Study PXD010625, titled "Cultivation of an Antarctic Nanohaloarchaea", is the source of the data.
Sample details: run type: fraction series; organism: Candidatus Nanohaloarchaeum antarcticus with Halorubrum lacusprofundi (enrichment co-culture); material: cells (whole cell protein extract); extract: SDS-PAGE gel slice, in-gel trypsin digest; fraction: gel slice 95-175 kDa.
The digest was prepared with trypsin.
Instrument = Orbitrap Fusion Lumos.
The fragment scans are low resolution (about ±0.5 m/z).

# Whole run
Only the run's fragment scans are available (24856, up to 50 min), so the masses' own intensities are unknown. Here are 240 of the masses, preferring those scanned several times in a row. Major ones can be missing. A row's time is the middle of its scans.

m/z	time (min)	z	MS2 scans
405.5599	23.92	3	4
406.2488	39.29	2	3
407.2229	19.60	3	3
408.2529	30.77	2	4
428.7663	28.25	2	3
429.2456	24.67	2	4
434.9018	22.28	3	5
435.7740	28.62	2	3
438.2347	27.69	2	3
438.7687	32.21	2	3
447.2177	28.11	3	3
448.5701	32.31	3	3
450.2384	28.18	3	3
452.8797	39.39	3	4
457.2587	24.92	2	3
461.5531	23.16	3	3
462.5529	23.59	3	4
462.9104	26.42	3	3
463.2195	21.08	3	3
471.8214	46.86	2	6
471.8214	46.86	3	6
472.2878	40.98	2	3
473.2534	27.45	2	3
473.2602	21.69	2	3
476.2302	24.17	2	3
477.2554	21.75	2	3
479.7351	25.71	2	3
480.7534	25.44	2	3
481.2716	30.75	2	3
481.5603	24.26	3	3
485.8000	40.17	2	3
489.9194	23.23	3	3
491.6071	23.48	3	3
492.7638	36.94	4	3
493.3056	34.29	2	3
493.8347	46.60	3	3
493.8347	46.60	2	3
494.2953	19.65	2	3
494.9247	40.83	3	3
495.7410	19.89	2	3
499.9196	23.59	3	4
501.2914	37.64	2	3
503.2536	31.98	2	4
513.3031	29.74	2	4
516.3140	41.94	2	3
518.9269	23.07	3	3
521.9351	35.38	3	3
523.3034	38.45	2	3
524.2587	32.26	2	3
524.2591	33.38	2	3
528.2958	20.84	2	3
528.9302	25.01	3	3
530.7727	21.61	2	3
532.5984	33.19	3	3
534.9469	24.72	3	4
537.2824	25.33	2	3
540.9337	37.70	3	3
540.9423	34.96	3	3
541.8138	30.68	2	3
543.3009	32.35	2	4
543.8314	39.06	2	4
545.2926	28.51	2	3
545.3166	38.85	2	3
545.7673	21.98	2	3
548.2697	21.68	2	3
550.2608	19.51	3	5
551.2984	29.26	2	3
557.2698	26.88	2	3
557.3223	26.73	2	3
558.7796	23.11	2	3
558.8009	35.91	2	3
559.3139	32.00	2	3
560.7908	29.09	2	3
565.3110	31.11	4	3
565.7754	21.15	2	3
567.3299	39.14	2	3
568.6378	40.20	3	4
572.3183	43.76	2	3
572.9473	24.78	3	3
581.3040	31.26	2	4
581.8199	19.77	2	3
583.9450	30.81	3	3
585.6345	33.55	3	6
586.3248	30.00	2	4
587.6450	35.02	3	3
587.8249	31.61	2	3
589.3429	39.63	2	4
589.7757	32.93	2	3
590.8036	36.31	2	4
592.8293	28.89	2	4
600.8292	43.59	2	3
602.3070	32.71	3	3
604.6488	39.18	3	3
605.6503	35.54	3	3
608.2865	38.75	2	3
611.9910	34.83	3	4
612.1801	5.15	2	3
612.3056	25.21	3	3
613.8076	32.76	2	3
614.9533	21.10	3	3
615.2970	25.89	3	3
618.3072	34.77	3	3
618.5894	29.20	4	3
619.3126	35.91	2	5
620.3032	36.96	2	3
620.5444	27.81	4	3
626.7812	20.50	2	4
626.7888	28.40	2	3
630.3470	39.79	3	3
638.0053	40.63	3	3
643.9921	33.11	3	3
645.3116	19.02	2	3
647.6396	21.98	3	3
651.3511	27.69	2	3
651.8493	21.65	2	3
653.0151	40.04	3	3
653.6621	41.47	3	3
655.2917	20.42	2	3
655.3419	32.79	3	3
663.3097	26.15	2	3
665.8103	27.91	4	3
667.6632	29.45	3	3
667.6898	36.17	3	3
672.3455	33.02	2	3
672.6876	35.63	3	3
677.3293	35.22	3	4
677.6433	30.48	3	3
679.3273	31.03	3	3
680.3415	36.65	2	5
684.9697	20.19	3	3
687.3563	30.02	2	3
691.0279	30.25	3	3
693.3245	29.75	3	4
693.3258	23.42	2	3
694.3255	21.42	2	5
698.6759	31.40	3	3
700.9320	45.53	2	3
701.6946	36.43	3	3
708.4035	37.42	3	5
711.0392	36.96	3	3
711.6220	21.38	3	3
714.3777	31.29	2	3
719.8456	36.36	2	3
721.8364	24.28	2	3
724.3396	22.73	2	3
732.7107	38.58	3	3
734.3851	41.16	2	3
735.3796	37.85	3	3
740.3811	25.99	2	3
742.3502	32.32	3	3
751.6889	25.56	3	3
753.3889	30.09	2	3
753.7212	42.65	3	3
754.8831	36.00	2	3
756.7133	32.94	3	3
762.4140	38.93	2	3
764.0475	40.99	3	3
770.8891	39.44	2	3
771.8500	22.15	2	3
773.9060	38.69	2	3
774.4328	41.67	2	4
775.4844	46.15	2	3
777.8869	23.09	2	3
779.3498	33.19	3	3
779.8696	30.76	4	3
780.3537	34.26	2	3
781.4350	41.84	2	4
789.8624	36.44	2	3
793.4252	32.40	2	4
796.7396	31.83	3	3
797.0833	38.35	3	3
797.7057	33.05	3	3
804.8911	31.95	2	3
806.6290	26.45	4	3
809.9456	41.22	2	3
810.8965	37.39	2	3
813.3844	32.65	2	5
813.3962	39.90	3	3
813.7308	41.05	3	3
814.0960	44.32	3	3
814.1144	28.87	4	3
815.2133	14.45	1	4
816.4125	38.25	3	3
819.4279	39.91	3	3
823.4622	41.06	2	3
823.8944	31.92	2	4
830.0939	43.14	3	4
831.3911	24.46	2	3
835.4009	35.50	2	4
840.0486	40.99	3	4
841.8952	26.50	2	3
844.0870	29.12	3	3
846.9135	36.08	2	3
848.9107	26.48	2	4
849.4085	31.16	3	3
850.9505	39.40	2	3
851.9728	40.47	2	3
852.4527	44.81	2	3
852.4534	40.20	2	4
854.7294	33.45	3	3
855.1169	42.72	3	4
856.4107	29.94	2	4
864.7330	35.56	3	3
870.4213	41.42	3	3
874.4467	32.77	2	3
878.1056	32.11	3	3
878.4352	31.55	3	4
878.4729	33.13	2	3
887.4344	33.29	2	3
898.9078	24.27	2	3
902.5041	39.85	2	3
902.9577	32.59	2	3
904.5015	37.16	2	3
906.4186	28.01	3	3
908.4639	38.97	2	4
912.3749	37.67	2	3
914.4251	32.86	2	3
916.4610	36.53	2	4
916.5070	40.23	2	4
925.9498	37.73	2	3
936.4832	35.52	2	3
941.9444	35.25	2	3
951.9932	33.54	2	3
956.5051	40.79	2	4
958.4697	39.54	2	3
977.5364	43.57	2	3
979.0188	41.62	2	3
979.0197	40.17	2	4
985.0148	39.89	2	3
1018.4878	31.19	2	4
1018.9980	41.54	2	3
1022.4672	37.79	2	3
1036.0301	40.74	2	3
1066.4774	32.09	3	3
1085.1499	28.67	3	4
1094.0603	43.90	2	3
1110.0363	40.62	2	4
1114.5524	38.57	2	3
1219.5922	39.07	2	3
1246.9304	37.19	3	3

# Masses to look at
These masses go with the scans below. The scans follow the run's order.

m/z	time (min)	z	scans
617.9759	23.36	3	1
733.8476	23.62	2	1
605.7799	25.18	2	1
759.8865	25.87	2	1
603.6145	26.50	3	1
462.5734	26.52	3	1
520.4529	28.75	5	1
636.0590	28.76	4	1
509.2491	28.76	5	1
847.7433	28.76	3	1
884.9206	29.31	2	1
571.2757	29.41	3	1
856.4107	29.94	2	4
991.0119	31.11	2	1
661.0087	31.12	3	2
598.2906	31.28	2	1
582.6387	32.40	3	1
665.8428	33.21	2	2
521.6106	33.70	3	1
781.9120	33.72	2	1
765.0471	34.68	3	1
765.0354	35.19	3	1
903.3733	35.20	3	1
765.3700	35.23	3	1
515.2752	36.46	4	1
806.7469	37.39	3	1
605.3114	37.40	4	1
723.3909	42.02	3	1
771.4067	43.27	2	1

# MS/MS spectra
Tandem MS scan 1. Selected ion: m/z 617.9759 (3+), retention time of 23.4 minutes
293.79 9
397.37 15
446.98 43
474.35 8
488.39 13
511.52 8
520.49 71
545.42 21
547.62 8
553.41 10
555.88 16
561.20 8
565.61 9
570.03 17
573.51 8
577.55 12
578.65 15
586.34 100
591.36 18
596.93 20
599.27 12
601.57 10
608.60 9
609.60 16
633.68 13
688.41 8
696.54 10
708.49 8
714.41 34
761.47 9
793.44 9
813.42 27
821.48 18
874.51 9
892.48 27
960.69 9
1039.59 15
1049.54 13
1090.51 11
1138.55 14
Interpreted peaks:
m/z 586.34: y5
m/z 293.79: y5^2
m/z 714.41: y6
m/z 813.42: y7
m/z 601.57: y11^2
m/z 708.49: b6
m/z 821.48: b7
m/z 892.48: b8
m/z 446.98: b8^2
m/z 1039.59: b9
m/z 520.49: b9^2
m/z 1138.55: b10
m/z 570.03: b10^2
m/z 874.51: b8-H2O
m/z 511.52: b9-H2O^2
m/z 793.44: a7
Candidates:
1) LHREDGIAM(ox)VQPENAR - 90%

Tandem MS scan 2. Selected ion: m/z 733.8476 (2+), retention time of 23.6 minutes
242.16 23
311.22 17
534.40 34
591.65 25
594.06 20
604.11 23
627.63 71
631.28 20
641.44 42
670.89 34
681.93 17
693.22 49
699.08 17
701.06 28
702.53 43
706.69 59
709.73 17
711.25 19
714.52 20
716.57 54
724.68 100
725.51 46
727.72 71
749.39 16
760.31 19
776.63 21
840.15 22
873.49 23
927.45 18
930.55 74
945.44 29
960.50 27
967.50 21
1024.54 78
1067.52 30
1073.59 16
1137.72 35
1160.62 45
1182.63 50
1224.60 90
Interpreted peaks:
m/z 631.28: y5
m/z 760.31: y6
m/z 873.49: y7
m/z 930.55: y8
m/z 1067.52: y9
m/z 534.40: y9^2
m/z 1182.63: y10
m/z 641.44: y11^2
m/z 724.68: precursor-H2O^2
Candidates:
1) NAVDHGIETPEER - 99%

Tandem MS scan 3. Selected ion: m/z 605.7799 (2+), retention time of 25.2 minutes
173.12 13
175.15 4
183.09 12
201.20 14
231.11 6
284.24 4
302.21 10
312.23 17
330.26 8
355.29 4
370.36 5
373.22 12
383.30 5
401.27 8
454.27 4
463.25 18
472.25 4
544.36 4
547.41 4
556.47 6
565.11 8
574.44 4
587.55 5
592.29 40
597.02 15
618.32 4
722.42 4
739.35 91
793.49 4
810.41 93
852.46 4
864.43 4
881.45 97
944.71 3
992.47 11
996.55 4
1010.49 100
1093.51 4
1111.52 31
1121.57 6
Interpreted peaks:
m/z 175.15: y1
m/z 463.25: y3
m/z 592.29: y4
m/z 739.35: y5
m/z 370.36: y5^2
m/z 810.41: y6
m/z 881.45: y7
m/z 1010.49: y8
m/z 1111.52: y9
m/z 556.47: y9^2
m/z 201.20: b2
m/z 330.26: b3
m/z 401.27: b4
m/z 472.25: b5
m/z 574.44: y4-H2O
m/z 722.42: y5-NH3
m/z 793.49: y6-NH3
m/z 864.43: y7-NH3
m/z 992.47: y8-H2O
m/z 1093.51: y9-H2O
m/z 547.41: y9-H2O^2
m/z 183.09: b2-H2O
m/z 312.23: b3-H2O
m/z 383.30: b4-H2O
m/z 454.27: b5-H2O
m/z 173.12: a2
m/z 302.21: a3
m/z 373.22: a4
m/z 597.02: precursor-H2O^2
Candidates:
1) VTEAAFEC(cam)QR - 99%

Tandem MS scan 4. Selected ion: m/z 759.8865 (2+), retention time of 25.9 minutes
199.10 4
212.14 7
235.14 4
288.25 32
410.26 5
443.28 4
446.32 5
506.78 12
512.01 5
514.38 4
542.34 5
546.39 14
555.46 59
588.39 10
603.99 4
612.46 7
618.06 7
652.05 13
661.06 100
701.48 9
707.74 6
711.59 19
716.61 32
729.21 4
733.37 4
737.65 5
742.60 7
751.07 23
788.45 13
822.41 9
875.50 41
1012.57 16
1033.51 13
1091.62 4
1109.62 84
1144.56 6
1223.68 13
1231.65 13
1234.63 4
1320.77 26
Interpreted peaks:
m/z 288.25: y2
m/z 588.39: y6
m/z 701.48: y7
m/z 788.45: y8
m/z 875.50: y9
m/z 1012.57: y10
m/z 506.78: y10^2
m/z 1109.62: y11
m/z 555.46: y11^2
m/z 1223.68: y12
m/z 612.46: y12^2
m/z 1320.77: y13
m/z 661.06: y13^2
m/z 711.59: y14^2
m/z 199.10: b2
m/z 410.26: b4
m/z 1231.65: b13
m/z 443.28: y4-NH3
m/z 514.38: y5-NH3
m/z 1091.62: y11-H2O
m/z 546.39: y11-H2O^2
m/z 652.05: y13-H2O^2
m/z 751.07: precursor-H2O^2
Candidates:
1) PTPNPHSSLGAGDLR - 99%

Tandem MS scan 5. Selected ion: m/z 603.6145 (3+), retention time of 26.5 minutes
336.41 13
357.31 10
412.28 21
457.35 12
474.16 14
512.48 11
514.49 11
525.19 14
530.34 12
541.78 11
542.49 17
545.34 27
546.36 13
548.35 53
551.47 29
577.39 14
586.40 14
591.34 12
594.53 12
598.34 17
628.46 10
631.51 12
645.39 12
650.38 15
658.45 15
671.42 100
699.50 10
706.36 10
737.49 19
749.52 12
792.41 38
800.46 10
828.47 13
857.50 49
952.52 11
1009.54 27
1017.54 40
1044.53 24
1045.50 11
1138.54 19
Interpreted peaks:
m/z 671.42: y6
m/z 336.41: y6^2
m/z 800.46: y7
m/z 857.50: y8
m/z 1017.54: y9
m/z 631.51: y11^2
m/z 548.35: b5
m/z 645.39: b6
m/z 792.41: b7
m/z 952.52: b8
m/z 1009.54: b9
m/z 1138.54: b10
m/z 357.31: y3-H2O
m/z 530.34: b5-H2O
Candidates:
1) KASTC(cam)PFC(cam)GEPQADIK - 90%

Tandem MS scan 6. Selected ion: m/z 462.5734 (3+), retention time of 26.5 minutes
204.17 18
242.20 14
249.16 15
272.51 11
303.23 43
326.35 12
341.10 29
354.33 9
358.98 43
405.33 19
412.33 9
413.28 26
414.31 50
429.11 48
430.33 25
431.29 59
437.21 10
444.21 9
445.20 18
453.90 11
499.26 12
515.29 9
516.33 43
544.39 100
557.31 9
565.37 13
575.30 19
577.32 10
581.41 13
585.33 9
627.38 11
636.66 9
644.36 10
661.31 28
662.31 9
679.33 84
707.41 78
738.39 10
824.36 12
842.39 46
Interpreted peaks:
m/z 204.17: y2
m/z 303.23: y3
m/z 431.29: y4
m/z 544.39: y5
m/z 707.41: y6
m/z 354.33: y6^2
m/z 636.66: y11^2
m/z 516.33: b5
m/z 679.33: b6
m/z 842.39: b7
m/z 627.38: y11-H2O^2
m/z 499.26: b5-NH3
m/z 661.31: b6-H2O
m/z 824.36: b7-H2O
m/z 662.31: b6-H2O isotope
Candidates:
1) NKTDGYYIQVGK - 99%

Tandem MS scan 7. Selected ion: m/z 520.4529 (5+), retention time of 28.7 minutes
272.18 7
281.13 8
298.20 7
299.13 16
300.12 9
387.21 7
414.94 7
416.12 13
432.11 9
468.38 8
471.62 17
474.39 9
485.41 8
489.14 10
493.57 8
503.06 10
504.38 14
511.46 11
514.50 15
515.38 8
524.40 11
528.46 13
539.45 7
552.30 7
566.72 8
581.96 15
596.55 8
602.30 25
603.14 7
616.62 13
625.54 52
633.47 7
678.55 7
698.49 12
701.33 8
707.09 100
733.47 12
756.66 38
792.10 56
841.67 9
Interpreted peaks:
m/z 468.38: y4
m/z 539.45: y5
m/z 733.47: y6
m/z 524.40: y9^2
m/z 581.96: y10^2
m/z 625.54: y11^2
m/z 707.09: y12^2
m/z 756.66: y13^2
m/z 792.10: y14^2
m/z 528.46: y14^3
m/z 841.67: y15^2
m/z 633.47: y17^3
m/z 432.11: b4
m/z 602.30: b6
m/z 701.33: b7
m/z 603.14: b6 isotope
Candidates:
1) AC(cam)AELGVDTVAVYSDADKH(cam)AGHVR - 35%
2) AC(cam)AELGVDTVAVYSDADKHAGH(cam)VR - 25%
3) AC(cam)AELGVDTVAVYSDAD(cam)KHAGHVR - 10%

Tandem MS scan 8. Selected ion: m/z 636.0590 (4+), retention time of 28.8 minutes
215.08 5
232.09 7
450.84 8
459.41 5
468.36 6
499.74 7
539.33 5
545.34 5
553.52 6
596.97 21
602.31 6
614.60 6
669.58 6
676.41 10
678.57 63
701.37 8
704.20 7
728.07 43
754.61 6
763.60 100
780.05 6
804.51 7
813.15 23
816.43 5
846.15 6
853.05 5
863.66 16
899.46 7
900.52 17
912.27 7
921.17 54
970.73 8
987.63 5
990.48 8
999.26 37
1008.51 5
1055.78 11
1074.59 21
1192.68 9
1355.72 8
Interpreted peaks:
m/z 468.36: y4
m/z 539.33: y5
m/z 676.41: y6
m/z 804.51: y7
m/z 990.48: y9
m/z 553.52: y10^2
m/z 1192.68: y11
m/z 596.97: y11^2
m/z 1355.72: y12
m/z 678.57: y12^2
m/z 728.07: y13^2
m/z 763.60: y14^2
m/z 813.15: y15^2
m/z 863.66: y16^2
m/z 921.17: y17^2
m/z 970.73: y18^2
m/z 999.26: y19^2
m/z 1055.78: y20^2
m/z 704.20: y20^3
m/z 232.09: b2
m/z 545.34: b5
m/z 602.31: b6
m/z 701.37: b7
m/z 816.43: b8
m/z 754.61: y14-H2O^2
m/z 899.46: b9-H2O
Candidates:
1) AC(cam)AELGVDTVAVYSDADKHAGHVR - 99%

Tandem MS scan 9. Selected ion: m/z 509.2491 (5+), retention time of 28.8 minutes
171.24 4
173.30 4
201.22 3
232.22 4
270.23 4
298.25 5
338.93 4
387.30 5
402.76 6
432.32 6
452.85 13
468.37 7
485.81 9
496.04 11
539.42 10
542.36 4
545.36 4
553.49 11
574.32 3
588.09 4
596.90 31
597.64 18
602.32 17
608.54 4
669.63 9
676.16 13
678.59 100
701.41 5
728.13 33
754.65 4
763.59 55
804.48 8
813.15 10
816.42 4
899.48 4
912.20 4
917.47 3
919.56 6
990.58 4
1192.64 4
Interpreted peaks:
m/z 468.37: y4
m/z 539.42: y5
m/z 270.23: y5^2
m/z 338.93: y6^2
m/z 402.76: y7^2
m/z 919.56: y8
m/z 990.58: y9
m/z 496.04: y9^2
m/z 553.49: y10^2
m/z 1192.64: y11
m/z 596.90: y11^2
m/z 678.59: y12^2
m/z 452.85: y12^3
m/z 728.13: y13^2
m/z 485.81: y13^3
m/z 763.59: y14^2
m/z 813.15: y15^2
m/z 542.36: y15^3
m/z 232.22: b2
m/z 432.32: b4
m/z 545.36: b5
m/z 602.32: b6
m/z 701.41: b7
m/z 816.42: b8
m/z 917.47: b9
m/z 669.63: y12-H2O^2
m/z 912.20: y17-H2O^2
m/z 899.48: b9-H2O
m/z 574.32: a6
Candidates:
1) AC(cam)AELGVDTVAVYSDADKHAGHVR picked at isotope +1 - 99%

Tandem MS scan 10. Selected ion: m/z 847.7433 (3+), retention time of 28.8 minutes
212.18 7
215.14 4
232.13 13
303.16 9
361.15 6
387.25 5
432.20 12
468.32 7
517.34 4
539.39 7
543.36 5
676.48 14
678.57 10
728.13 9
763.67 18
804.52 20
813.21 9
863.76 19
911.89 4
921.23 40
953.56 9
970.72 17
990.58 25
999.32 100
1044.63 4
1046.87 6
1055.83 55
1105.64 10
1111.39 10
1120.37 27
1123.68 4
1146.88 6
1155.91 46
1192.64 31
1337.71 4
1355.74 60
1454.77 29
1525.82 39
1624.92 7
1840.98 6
The same neutral mass as scan 8, at another charge and at about the same time. Recurring here: scan 8's y13^2, y14^2, y15^2, y16^2, y17^2, y18^2, y19^2 and y20^2.
Interpreted peaks:
m/z 468.32: y4
m/z 539.39: y5
m/z 676.48: y6
m/z 804.52: y7
m/z 990.58: y9
m/z 1105.64: y10
m/z 1192.64: y11
m/z 1355.74: y12
m/z 678.57: y12^2
m/z 1454.77: y13
m/z 728.13: y13^2
m/z 1525.82: y14
m/z 763.67: y14^2
m/z 1624.92: y15
m/z 813.21: y15^2
m/z 863.76: y16^2
m/z 1840.98: y17
m/z 921.23: y17^2
m/z 970.72: y18^2
m/z 999.32: y19^2
m/z 1055.83: y20^2
m/z 1120.37: y21^2
m/z 1155.91: y22^2
m/z 232.13: b2
m/z 303.16: b3
m/z 432.20: b4
m/z 1337.71: y12-H2O
m/z 911.89: y17-H2O^2
m/z 1111.39: y21-H2O^2
m/z 1146.88: y22-H2O^2
m/z 215.14: b2-NH3
m/z 517.34: a5
Candidates:
1) AC(cam)AELGVDTVAVYSDADKHAGHVR - 99%

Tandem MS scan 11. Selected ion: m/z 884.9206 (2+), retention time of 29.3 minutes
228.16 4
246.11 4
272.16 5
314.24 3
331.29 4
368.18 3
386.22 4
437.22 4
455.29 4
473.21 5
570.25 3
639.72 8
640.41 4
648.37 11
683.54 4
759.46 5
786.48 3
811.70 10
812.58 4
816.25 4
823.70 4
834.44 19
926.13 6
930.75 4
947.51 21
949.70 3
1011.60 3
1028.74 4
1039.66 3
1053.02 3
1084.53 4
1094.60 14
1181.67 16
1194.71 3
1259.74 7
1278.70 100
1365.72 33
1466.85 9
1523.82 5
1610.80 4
Interpreted peaks:
m/z 331.29: y3
m/z 648.37: y6
m/z 834.44: y7
m/z 947.51: y8
m/z 1094.60: y9
m/z 1181.67: y10
m/z 1278.70: y11
m/z 1365.72: y12
m/z 683.54: y12^2
m/z 1466.85: y13
m/z 1523.82: y14
m/z 1610.80: y15
m/z 246.11: b3
m/z 314.24: y3-NH3
m/z 228.16: b3-H2O
m/z 386.22: b5-H2O
m/z 473.21: b6-H2O
m/z 570.25: b7-H2O
m/z 1194.71: a12
Candidates:
1) SASGTSPSFIE(cam)TSEGVR - 85%

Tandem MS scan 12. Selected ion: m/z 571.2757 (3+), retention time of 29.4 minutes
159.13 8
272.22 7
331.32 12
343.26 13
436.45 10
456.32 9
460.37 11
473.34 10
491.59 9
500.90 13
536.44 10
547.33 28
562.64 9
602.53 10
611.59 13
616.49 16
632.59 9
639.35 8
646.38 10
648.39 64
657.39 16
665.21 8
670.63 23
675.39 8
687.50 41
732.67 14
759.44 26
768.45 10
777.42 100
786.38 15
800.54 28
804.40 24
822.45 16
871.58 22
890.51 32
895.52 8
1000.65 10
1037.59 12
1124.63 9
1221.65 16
Relative to scan 11, the neutral mass is about 57.02 Da lighter. Recurring here: that scan's y3 and y6. Shifted by that mass: scan 11's y7 to 777.42, y8 to 890.51, y9 to 1037.59, y10 to 1124.63, y11 to 1221.65.
Interpreted peaks:
m/z 331.32: y3
m/z 460.37: y4
m/z 547.33: y5
m/z 648.39: y6
m/z 777.42: y7
m/z 890.51: y8
m/z 1037.59: y9
m/z 1124.63: y10
m/z 562.64: y10^2
m/z 1221.65: y11
m/z 611.59: y11^2
m/z 159.13: b2
m/z 675.39: b8
m/z 822.45: b9
m/z 759.44: y7-H2O
m/z 602.53: y11-H2O^2
m/z 768.45: y15-H2O^2
m/z 473.34: b6-H2O
m/z 657.39: b8-H2O
Candidates:
1) SASGTSPSFIETSEGVR - 99%

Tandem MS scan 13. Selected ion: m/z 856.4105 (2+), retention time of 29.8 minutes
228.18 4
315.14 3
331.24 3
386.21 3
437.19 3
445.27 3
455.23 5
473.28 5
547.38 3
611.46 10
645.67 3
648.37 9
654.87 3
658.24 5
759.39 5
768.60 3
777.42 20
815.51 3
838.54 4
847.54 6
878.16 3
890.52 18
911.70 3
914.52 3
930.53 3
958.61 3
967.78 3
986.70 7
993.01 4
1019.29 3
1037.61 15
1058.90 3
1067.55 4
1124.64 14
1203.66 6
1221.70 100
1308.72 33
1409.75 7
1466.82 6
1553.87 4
The same neutral mass as scan 12, in a different charge state and at about the same time. The peaks in common include scan 12's y5, y6, y7, y8, y9, y10, y11 and y11^2.
Interpreted peaks:
m/z 331.24: y3
m/z 547.38: y5
m/z 648.37: y6
m/z 777.42: y7
m/z 890.52: y8
m/z 1037.61: y9
m/z 1124.64: y10
m/z 1221.70: y11
m/z 611.46: y11^2
m/z 1308.72: y12
m/z 654.87: y12^2
m/z 1409.75: y13
m/z 1466.82: y14
m/z 1553.87: y15
m/z 759.39: y7-H2O
m/z 1203.66: y11-H2O
m/z 768.60: y15-H2O^2
m/z 228.18: b3-H2O
m/z 386.21: b5-H2O
m/z 473.28: b6-H2O
m/z 847.54: precursor-H2O^2
Candidates:
1) SASGTSPSFIETSEGVR - 99%

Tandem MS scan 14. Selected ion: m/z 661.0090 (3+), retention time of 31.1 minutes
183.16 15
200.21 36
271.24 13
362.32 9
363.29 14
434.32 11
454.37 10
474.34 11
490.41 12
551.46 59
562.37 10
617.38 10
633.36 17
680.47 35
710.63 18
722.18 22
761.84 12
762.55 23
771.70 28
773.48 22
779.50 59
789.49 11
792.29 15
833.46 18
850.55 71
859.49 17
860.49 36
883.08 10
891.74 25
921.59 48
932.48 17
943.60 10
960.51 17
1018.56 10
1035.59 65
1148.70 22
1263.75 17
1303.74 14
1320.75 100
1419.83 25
Interpreted peaks:
m/z 454.37: y4
m/z 551.46: y5
m/z 680.47: y6
m/z 779.50: y7
m/z 850.55: y8
m/z 921.59: y9
m/z 1035.59: y10
m/z 1148.70: y11
m/z 1263.75: y12
m/z 1320.75: y13
m/z 1419.83: y14
m/z 710.63: y14^2
m/z 792.29: y15^2
m/z 891.74: y18^2
m/z 200.21: b2
m/z 271.24: b3
m/z 562.37: b6
m/z 833.46: b9
m/z 762.55: y7-NH3
m/z 1018.56: y10-NH3
m/z 1303.74: y13-NH3
m/z 183.16: b2-NH3
m/z 633.36: a7
Candidates:
1) AQAGAYVGDLNAAVEPHGLK - 99%

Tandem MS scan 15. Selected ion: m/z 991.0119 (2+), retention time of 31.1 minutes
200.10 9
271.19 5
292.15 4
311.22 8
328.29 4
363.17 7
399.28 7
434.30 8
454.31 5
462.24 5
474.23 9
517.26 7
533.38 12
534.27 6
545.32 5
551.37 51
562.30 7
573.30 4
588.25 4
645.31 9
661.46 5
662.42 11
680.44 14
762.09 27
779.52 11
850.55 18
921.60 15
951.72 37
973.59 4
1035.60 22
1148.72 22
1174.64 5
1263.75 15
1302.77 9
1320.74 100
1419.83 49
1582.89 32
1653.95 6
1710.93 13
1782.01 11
The same neutral mass as scan 14, at another charge and at about the same time. Recurring here: scan 14's y7, y8, y9, y10, y11, y12, y13 and y14.
Interpreted peaks:
m/z 454.31: y4
m/z 551.37: y5
m/z 680.44: y6
m/z 779.52: y7
m/z 850.55: y8
m/z 921.60: y9
m/z 1035.60: y10
m/z 1148.72: y11
m/z 1263.75: y12
m/z 1320.74: y13
m/z 1419.83: y14
m/z 1582.89: y15
m/z 1653.95: y16
m/z 1710.93: y17
m/z 1782.01: y18
m/z 200.10: b2
m/z 271.19: b3
m/z 328.29: b4
m/z 399.28: b5
m/z 562.30: b6
m/z 661.46: b7
m/z 533.38: y5-H2O
m/z 662.42: y6-H2O
m/z 1302.77: y13-H2O
m/z 311.22: b4-NH3
m/z 545.32: b6-NH3
m/z 1174.64: a13
Candidates:
1) AQAGAYVGDLNAAVEPHGLK - 99%

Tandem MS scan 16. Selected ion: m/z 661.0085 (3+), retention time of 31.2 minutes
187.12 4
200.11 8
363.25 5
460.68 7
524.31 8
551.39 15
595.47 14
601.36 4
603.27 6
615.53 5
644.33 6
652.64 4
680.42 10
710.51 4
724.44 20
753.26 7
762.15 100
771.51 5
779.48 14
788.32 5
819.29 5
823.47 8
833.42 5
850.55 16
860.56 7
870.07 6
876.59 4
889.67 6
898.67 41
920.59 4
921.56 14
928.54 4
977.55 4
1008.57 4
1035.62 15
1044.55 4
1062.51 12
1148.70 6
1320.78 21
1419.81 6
Same precursor as scan 14 and at about the same time. Shared peaks include scan 14's y7, y8, y9, y10, y11, y13, y14 and y14^2.
Interpreted peaks:
m/z 551.39: y5
m/z 680.42: y6
m/z 779.48: y7
m/z 850.55: y8
m/z 921.56: y9
m/z 1035.62: y10
m/z 1148.70: y11
m/z 1320.78: y13
m/z 1419.81: y14
m/z 710.51: y14^2
m/z 200.11: b2
m/z 833.42: b9
m/z 644.33: b7-NH3
m/z 928.54: b10-H2O
Candidates:
1) AQAGAYVGDLNAAVEPHGLK - 99%

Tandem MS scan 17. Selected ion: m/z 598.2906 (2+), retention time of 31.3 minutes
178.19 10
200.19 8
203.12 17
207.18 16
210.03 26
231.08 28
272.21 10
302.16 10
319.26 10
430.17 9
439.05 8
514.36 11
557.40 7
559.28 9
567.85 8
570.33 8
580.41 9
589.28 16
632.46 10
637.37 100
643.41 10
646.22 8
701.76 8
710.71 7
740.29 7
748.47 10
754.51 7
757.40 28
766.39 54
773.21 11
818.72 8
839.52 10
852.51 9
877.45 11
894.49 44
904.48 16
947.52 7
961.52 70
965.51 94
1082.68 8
Interpreted peaks:
m/z 272.21: y2
m/z 514.36: y4
m/z 643.41: y5
m/z 757.40: y6
m/z 904.48: y7
m/z 961.52: y8
m/z 740.29: y6-NH3
m/z 207.18: a2
m/z 589.28: precursor-H2O^2
Candidates:
1) AYGFNELEPR - 99%

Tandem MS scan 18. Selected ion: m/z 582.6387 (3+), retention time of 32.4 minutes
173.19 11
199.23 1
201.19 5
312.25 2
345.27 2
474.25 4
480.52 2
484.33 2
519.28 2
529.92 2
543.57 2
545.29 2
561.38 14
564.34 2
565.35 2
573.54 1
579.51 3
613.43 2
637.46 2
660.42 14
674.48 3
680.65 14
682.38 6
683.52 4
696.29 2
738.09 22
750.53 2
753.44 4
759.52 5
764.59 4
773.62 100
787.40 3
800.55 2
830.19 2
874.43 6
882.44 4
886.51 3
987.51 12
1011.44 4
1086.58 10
Interpreted peaks:
m/z 345.27: y3
m/z 561.38: y5
m/z 660.42: y6
m/z 759.52: y7
m/z 579.51: y10^2
m/z 680.65: y12^2
m/z 738.09: y13^2
m/z 773.62: y14^2
m/z 201.19: b2
m/z 874.43: b8
m/z 987.51: b9
m/z 1086.58: b10
m/z 764.59: y14-H2O^2
m/z 173.19: a2 or y3^2
Candidates:
1) SLADSDRELVVSELGR - 99%

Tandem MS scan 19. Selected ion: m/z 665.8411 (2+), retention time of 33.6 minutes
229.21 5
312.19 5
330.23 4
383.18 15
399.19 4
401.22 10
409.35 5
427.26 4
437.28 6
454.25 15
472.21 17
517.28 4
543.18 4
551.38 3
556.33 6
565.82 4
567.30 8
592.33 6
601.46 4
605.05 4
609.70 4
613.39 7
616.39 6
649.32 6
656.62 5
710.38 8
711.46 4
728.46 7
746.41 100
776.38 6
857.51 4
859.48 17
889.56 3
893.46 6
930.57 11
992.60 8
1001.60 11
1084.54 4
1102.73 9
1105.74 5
Interpreted peaks: -
Candidates: unidentified

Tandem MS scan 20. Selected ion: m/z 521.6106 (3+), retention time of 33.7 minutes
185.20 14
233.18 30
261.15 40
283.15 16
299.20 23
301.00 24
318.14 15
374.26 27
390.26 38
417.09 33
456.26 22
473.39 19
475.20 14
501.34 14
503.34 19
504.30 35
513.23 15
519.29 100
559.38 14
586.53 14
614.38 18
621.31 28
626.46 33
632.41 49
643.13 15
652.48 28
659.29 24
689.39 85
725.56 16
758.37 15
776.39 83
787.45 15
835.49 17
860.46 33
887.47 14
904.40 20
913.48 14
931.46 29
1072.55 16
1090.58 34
Interpreted peaks:
m/z 390.26: y3
m/z 519.29: y4
m/z 632.41: y5
m/z 689.39: y6
m/z 776.39: y7
m/z 904.40: y8
m/z 1090.58: y10
m/z 261.15: b2
m/z 374.26: b3
m/z 473.39: b4
m/z 659.29: b6
m/z 787.45: b7
m/z 931.46: b9
m/z 501.34: y4-H2O
m/z 614.38: y5-H2O
m/z 758.37: y7-H2O
m/z 887.47: y8-NH3
m/z 1072.55: y10-H2O
m/z 586.53: y11-H2O^2
m/z 913.48: b9-H2O
m/z 233.18: a2
Candidates:
1) FLLVGEQSGLEQSR - 99%

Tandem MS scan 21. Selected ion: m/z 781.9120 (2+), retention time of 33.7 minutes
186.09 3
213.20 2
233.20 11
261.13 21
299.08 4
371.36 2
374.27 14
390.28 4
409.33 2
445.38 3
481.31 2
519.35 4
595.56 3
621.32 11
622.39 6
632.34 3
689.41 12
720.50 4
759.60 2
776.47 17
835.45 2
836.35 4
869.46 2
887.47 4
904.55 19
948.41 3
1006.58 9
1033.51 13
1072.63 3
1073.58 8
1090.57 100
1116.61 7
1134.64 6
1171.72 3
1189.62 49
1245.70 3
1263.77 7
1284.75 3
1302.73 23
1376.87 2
Same neutral mass as scan 20, in a different charge state and at about the same time. Recurring here: scan 20's b3, y3, y4, y5, y6, y7, y8 and y10.
Interpreted peaks:
m/z 390.28: y3
m/z 519.35: y4
m/z 632.34: y5
m/z 689.41: y6
m/z 776.47: y7
m/z 904.55: y8
m/z 1033.51: y9
m/z 1090.57: y10
m/z 1189.62: y11
m/z 595.56: y11^2
m/z 1302.73: y12
m/z 261.13: b2
m/z 374.27: b3
m/z 887.47: y8-NH3
m/z 1072.63: y10-H2O
m/z 1073.58: y10-NH3
m/z 1171.72: y11-H2O
m/z 233.20: a2
m/z 445.38: a4
Candidates:
1) FLLVGEQSGLEQSR - 99%

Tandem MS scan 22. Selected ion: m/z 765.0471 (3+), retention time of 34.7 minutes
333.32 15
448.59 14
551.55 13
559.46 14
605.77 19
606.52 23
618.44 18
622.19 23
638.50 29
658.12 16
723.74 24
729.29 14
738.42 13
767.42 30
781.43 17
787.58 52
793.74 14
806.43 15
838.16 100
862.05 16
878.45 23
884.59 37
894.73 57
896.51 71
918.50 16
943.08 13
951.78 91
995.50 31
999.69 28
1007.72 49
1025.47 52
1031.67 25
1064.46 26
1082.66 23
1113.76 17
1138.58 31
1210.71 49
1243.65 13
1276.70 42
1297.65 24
Interpreted peaks:
m/z 618.44: y6
m/z 781.43: y7
m/z 1025.47: y9
m/z 1138.58: y10
m/z 896.51: y16^2
m/z 729.29: b7
m/z 838.16: b15^2
Candidates:
1) SKNNGIDPQSIIDEYGADTVR picked at isotope +1 - 75%

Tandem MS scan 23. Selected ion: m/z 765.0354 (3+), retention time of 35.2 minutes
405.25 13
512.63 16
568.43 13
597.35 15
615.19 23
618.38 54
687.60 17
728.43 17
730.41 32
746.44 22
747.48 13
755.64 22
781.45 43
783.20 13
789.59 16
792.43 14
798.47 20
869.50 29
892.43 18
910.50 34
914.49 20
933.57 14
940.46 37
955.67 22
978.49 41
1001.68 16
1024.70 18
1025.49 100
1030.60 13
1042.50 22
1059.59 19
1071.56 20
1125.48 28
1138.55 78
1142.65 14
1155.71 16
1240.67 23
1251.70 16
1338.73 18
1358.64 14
Interpreted peaks:
m/z 618.38: y6
m/z 781.45: y7
m/z 910.50: y8
m/z 1025.49: y9
m/z 1138.55: y10
m/z 1251.70: y11
m/z 1338.73: y12
m/z 730.41: b7
m/z 1042.50: b10
m/z 1155.71: b11
m/z 892.43: y8-H2O
m/z 1030.60: y19-H2O^2
m/z 597.35: b6-H2O
m/z 1001.68: b19-H2O^2
Candidates:
1) SKNN(deam)GIDPQSIIDEYGADTVR - 75%
2) SKN(deam)NGIDPQSIIDEYGADTVR - 15%

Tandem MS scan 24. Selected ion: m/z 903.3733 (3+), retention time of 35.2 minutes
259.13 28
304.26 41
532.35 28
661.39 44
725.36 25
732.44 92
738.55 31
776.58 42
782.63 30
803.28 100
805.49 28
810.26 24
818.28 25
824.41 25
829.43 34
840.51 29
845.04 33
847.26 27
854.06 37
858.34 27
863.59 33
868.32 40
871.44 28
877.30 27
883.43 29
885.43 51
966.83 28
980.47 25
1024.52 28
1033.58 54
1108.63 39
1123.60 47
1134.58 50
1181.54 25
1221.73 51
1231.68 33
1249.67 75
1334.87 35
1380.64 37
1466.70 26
Interpreted peaks:
m/z 304.26: y2
m/z 532.35: y4
m/z 661.39: y5
m/z 732.44: y6
m/z 803.28: y7
m/z 1033.58: y9
m/z 1134.58: y10
m/z 1249.67: y11
m/z 1380.64: y12
m/z 259.13: b2
m/z 1181.54: b10
m/z 1024.52: b18^2
m/z 829.43: b14-H2O^2
Candidates:
1) EELYDDDETAFMDTETAAEIDER - 99%

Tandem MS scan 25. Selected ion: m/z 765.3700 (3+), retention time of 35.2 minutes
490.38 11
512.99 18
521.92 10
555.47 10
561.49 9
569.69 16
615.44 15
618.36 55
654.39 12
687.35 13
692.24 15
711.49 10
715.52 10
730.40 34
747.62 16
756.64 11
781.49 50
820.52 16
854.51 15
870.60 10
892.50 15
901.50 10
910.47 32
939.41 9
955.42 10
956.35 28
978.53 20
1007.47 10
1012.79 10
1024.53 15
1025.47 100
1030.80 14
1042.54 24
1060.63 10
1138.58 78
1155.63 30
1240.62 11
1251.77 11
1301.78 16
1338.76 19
Interpreted peaks:
m/z 490.38: y4
m/z 618.36: y6
m/z 781.49: y7
m/z 910.47: y8
m/z 1025.47: y9
m/z 1138.58: y10
m/z 1251.77: y11
m/z 1338.76: y12
m/z 615.44: b6
m/z 730.40: b7
m/z 955.42: b9
m/z 1042.54: b10
m/z 521.92: b10^2
m/z 1155.63: b11
m/z 892.50: y8-H2O
m/z 1007.47: y9-H2O
m/z 1024.53: b10-H2O
m/z 512.99: b10-H2O^2
m/z 561.49: y5 or y10-NH3^2
Candidates:
1) SKNN(deam)GIDPQSIIDEYGADTVR picked at isotope +1 - 75%
2) SKN(deam)NGIDPQSIIDEYGADTVR picked at isotope +1 - 15%

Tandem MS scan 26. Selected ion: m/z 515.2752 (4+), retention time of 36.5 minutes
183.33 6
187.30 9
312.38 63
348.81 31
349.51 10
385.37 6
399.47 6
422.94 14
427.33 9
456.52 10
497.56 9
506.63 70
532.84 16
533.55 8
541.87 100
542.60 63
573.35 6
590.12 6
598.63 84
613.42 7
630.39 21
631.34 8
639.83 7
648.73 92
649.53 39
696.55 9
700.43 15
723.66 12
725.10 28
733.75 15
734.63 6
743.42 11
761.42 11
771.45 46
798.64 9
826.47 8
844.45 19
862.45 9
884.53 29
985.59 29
Interpreted peaks:
m/z 312.38: y2
m/z 427.33: y3
m/z 696.55: y5
m/z 348.81: y5^2
m/z 506.63: y8^2
m/z 541.87: y9^2
m/z 598.63: y10^2
m/z 399.47: y10^3
m/z 761.42: b7
m/z 862.45: b8
m/z 725.10: y13-H2O^2
m/z 798.64: y14-H2O^2
m/z 573.35: b5-H2O
m/z 630.39: b6-H2O
m/z 743.42: b7-H2O
m/z 844.45: b8-H2O
m/z 648.73: y11^2 or b6
Candidates:
1) QVDTFGLTLASLDLRDHR picked at isotope +1 - 99%

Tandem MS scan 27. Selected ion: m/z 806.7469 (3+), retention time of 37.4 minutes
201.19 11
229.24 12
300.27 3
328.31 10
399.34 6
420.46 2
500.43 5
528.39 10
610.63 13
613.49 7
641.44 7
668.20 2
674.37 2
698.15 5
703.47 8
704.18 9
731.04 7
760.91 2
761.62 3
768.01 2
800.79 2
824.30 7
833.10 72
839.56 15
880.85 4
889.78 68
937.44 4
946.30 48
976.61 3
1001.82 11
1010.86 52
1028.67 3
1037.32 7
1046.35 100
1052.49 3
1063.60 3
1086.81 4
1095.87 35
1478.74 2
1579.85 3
Interpreted peaks:
m/z 500.43: y4
m/z 613.49: y5
m/z 839.56: y7
m/z 420.46: y7^2
m/z 976.61: y8
m/z 1063.60: y9
m/z 610.63: y10^2
m/z 703.47: y12^2
m/z 760.91: y13^2
m/z 833.10: y15^2
m/z 889.78: y16^2
m/z 946.30: y17^2
m/z 1010.86: y18^2
m/z 674.37: y18^3
m/z 1046.35: y19^2
m/z 1095.87: y20^2
m/z 731.04: y20^3
m/z 229.24: b2
m/z 328.31: b3
m/z 399.34: b4
m/z 528.39: b5
m/z 641.44: b6
m/z 1579.85: b15
m/z 1001.82: y18-H2O^2
m/z 1037.32: y19-H2O^2
m/z 1086.81: y20-H2O^2
m/z 201.19: a2
m/z 300.27: a3
Candidates:
1) DIVAELLGSDADRSHPELPVER - 99%

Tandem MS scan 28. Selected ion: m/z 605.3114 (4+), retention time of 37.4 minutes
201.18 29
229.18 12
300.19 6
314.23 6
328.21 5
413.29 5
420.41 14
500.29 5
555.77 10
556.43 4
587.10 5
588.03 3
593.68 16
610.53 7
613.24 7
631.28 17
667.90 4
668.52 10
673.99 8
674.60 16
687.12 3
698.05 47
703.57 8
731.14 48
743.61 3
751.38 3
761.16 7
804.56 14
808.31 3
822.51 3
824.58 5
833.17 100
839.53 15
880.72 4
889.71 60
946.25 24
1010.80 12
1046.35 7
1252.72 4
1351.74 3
Same neutral mass as scan 27, in a different charge state and at about the same time. Recurring here: that scan's y12^2, y13^2, y15^2, y16^2, y17^2, y18^2, y19^2 and y20^3.
Interpreted peaks:
m/z 500.29: y4
m/z 839.53: y7
m/z 420.41: y7^2
m/z 610.53: y10^2
m/z 667.90: y11^2
m/z 703.57: y12^2
m/z 761.16: y13^2
m/z 804.56: y14^2
m/z 833.17: y15^2
m/z 555.77: y15^3
m/z 889.71: y16^2
m/z 593.68: y16^3
m/z 946.25: y17^2
m/z 631.28: y17^3
m/z 1010.80: y18^2
m/z 1046.35: y19^2
m/z 698.05: y19^3
m/z 731.14: y20^3
m/z 229.18: b2
m/z 328.21: b3
m/z 822.51: y7-NH3
m/z 201.18: a2
m/z 300.19: a3
Candidates:
1) DIVAELLGSDADRSHPELPVER - 99%

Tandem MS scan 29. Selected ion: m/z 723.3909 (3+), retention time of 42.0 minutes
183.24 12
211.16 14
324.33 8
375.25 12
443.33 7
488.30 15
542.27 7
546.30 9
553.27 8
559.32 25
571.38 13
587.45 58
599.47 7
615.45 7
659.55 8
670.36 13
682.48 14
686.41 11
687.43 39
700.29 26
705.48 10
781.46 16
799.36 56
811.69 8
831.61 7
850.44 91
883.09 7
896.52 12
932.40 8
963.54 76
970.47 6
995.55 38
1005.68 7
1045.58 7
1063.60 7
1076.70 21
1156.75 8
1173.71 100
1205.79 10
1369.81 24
Interpreted peaks:
m/z 375.25: y3
m/z 488.30: y4
m/z 559.32: y5
m/z 687.43: y6
m/z 850.44: y7
m/z 963.54: y8
m/z 1076.70: y9
m/z 1173.71: y10
m/z 587.45: y10^2
m/z 1369.81: y12
m/z 443.33: b4
m/z 571.38: b5
m/z 700.29: b6
m/z 896.52: b8
m/z 995.55: b9
m/z 1205.79: b11
m/z 542.27: y5-NH3
m/z 670.36: y6-NH3
m/z 1156.75: y10-NH3
m/z 553.27: b5-H2O
m/z 781.46: b7-H2O
m/z 799.36: b7 or y14^2
Candidates:
1) EALEQEVPVPIIYQALAER - 99%

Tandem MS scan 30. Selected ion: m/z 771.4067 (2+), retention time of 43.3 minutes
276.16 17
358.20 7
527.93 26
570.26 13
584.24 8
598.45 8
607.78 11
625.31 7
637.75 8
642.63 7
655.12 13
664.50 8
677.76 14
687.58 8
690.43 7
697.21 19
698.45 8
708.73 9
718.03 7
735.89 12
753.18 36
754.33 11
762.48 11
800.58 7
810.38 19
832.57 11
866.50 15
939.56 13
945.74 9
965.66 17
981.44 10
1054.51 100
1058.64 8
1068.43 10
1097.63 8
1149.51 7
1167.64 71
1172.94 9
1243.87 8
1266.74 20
Interpreted peaks:
m/z 276.16: y3
m/z 735.89: y14^2
m/z 598.45: b6
m/z 697.21: b7
m/z 810.38: b8
m/z 939.56: b9
m/z 1054.51: b10
m/z 527.93: b10^2
m/z 1167.64: b11
m/z 584.24: b11^2
m/z 1266.74: b12
m/z 358.20: y4-NH3
m/z 1149.51: b11-H2O
m/z 570.26: a6
m/z 762.48: precursor-H2O^2
Candidates:
1) ADDPKAVLEDLVSGI - 99%

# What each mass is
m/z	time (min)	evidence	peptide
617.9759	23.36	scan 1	LHREDGIAM(ox)VQPENAR
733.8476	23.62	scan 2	NAVDHGIETPEER
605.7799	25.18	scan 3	VTEAAFEC(cam)QR
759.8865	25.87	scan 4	PTPNPHSSLGAGDLR
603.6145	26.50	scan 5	KASTC(cam)PFC(cam)GEPQADIK
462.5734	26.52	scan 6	NKTDGYYIQVGK
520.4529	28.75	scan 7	AC(cam)AELGVDTVAVYSDADKH(cam)AGHVR (only a guess)
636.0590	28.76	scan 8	AC(cam)AELGVDTVAVYSDADKHAGHVR
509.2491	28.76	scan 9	AC(cam)AELGVDTVAVYSDADKHAGHVR picked at isotope +1
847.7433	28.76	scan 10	AC(cam)AELGVDTVAVYSDADKHAGHVR
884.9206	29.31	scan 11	SASGTSPSFIE(cam)TSEGVR
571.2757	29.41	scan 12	SASGTSPSFIETSEGVR
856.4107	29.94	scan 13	SASGTSPSFIETSEGVR
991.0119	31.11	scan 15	AQAGAYVGDLNAAVEPHGLK
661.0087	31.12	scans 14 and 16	AQAGAYVGDLNAAVEPHGLK
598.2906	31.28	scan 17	AYGFNELEPR
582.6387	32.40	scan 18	SLADSDRELVVSELGR
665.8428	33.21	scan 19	unknown
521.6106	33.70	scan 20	FLLVGEQSGLEQSR
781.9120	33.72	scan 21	FLLVGEQSGLEQSR
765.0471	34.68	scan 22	SKNNGIDPQSIIDEYGADTVR picked at isotope +1 (uncertain)
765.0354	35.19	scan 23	SKNN(deam)GIDPQSIIDEYGADTVR (site uncertain)
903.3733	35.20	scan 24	EELYDDDETAFMDTETAAEIDER
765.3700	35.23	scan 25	SKNN(deam)GIDPQSIIDEYGADTVR picked at isotope +1 (uncertain)
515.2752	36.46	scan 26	QVDTFGLTLASLDLRDHR picked at isotope +1
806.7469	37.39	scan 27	DIVAELLGSDADRSHPELPVER
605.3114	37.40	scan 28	DIVAELLGSDADRSHPELPVER
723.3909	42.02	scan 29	EALEQEVPVPIIYQALAER
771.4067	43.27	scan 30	ADDPKAVLEDLVSGI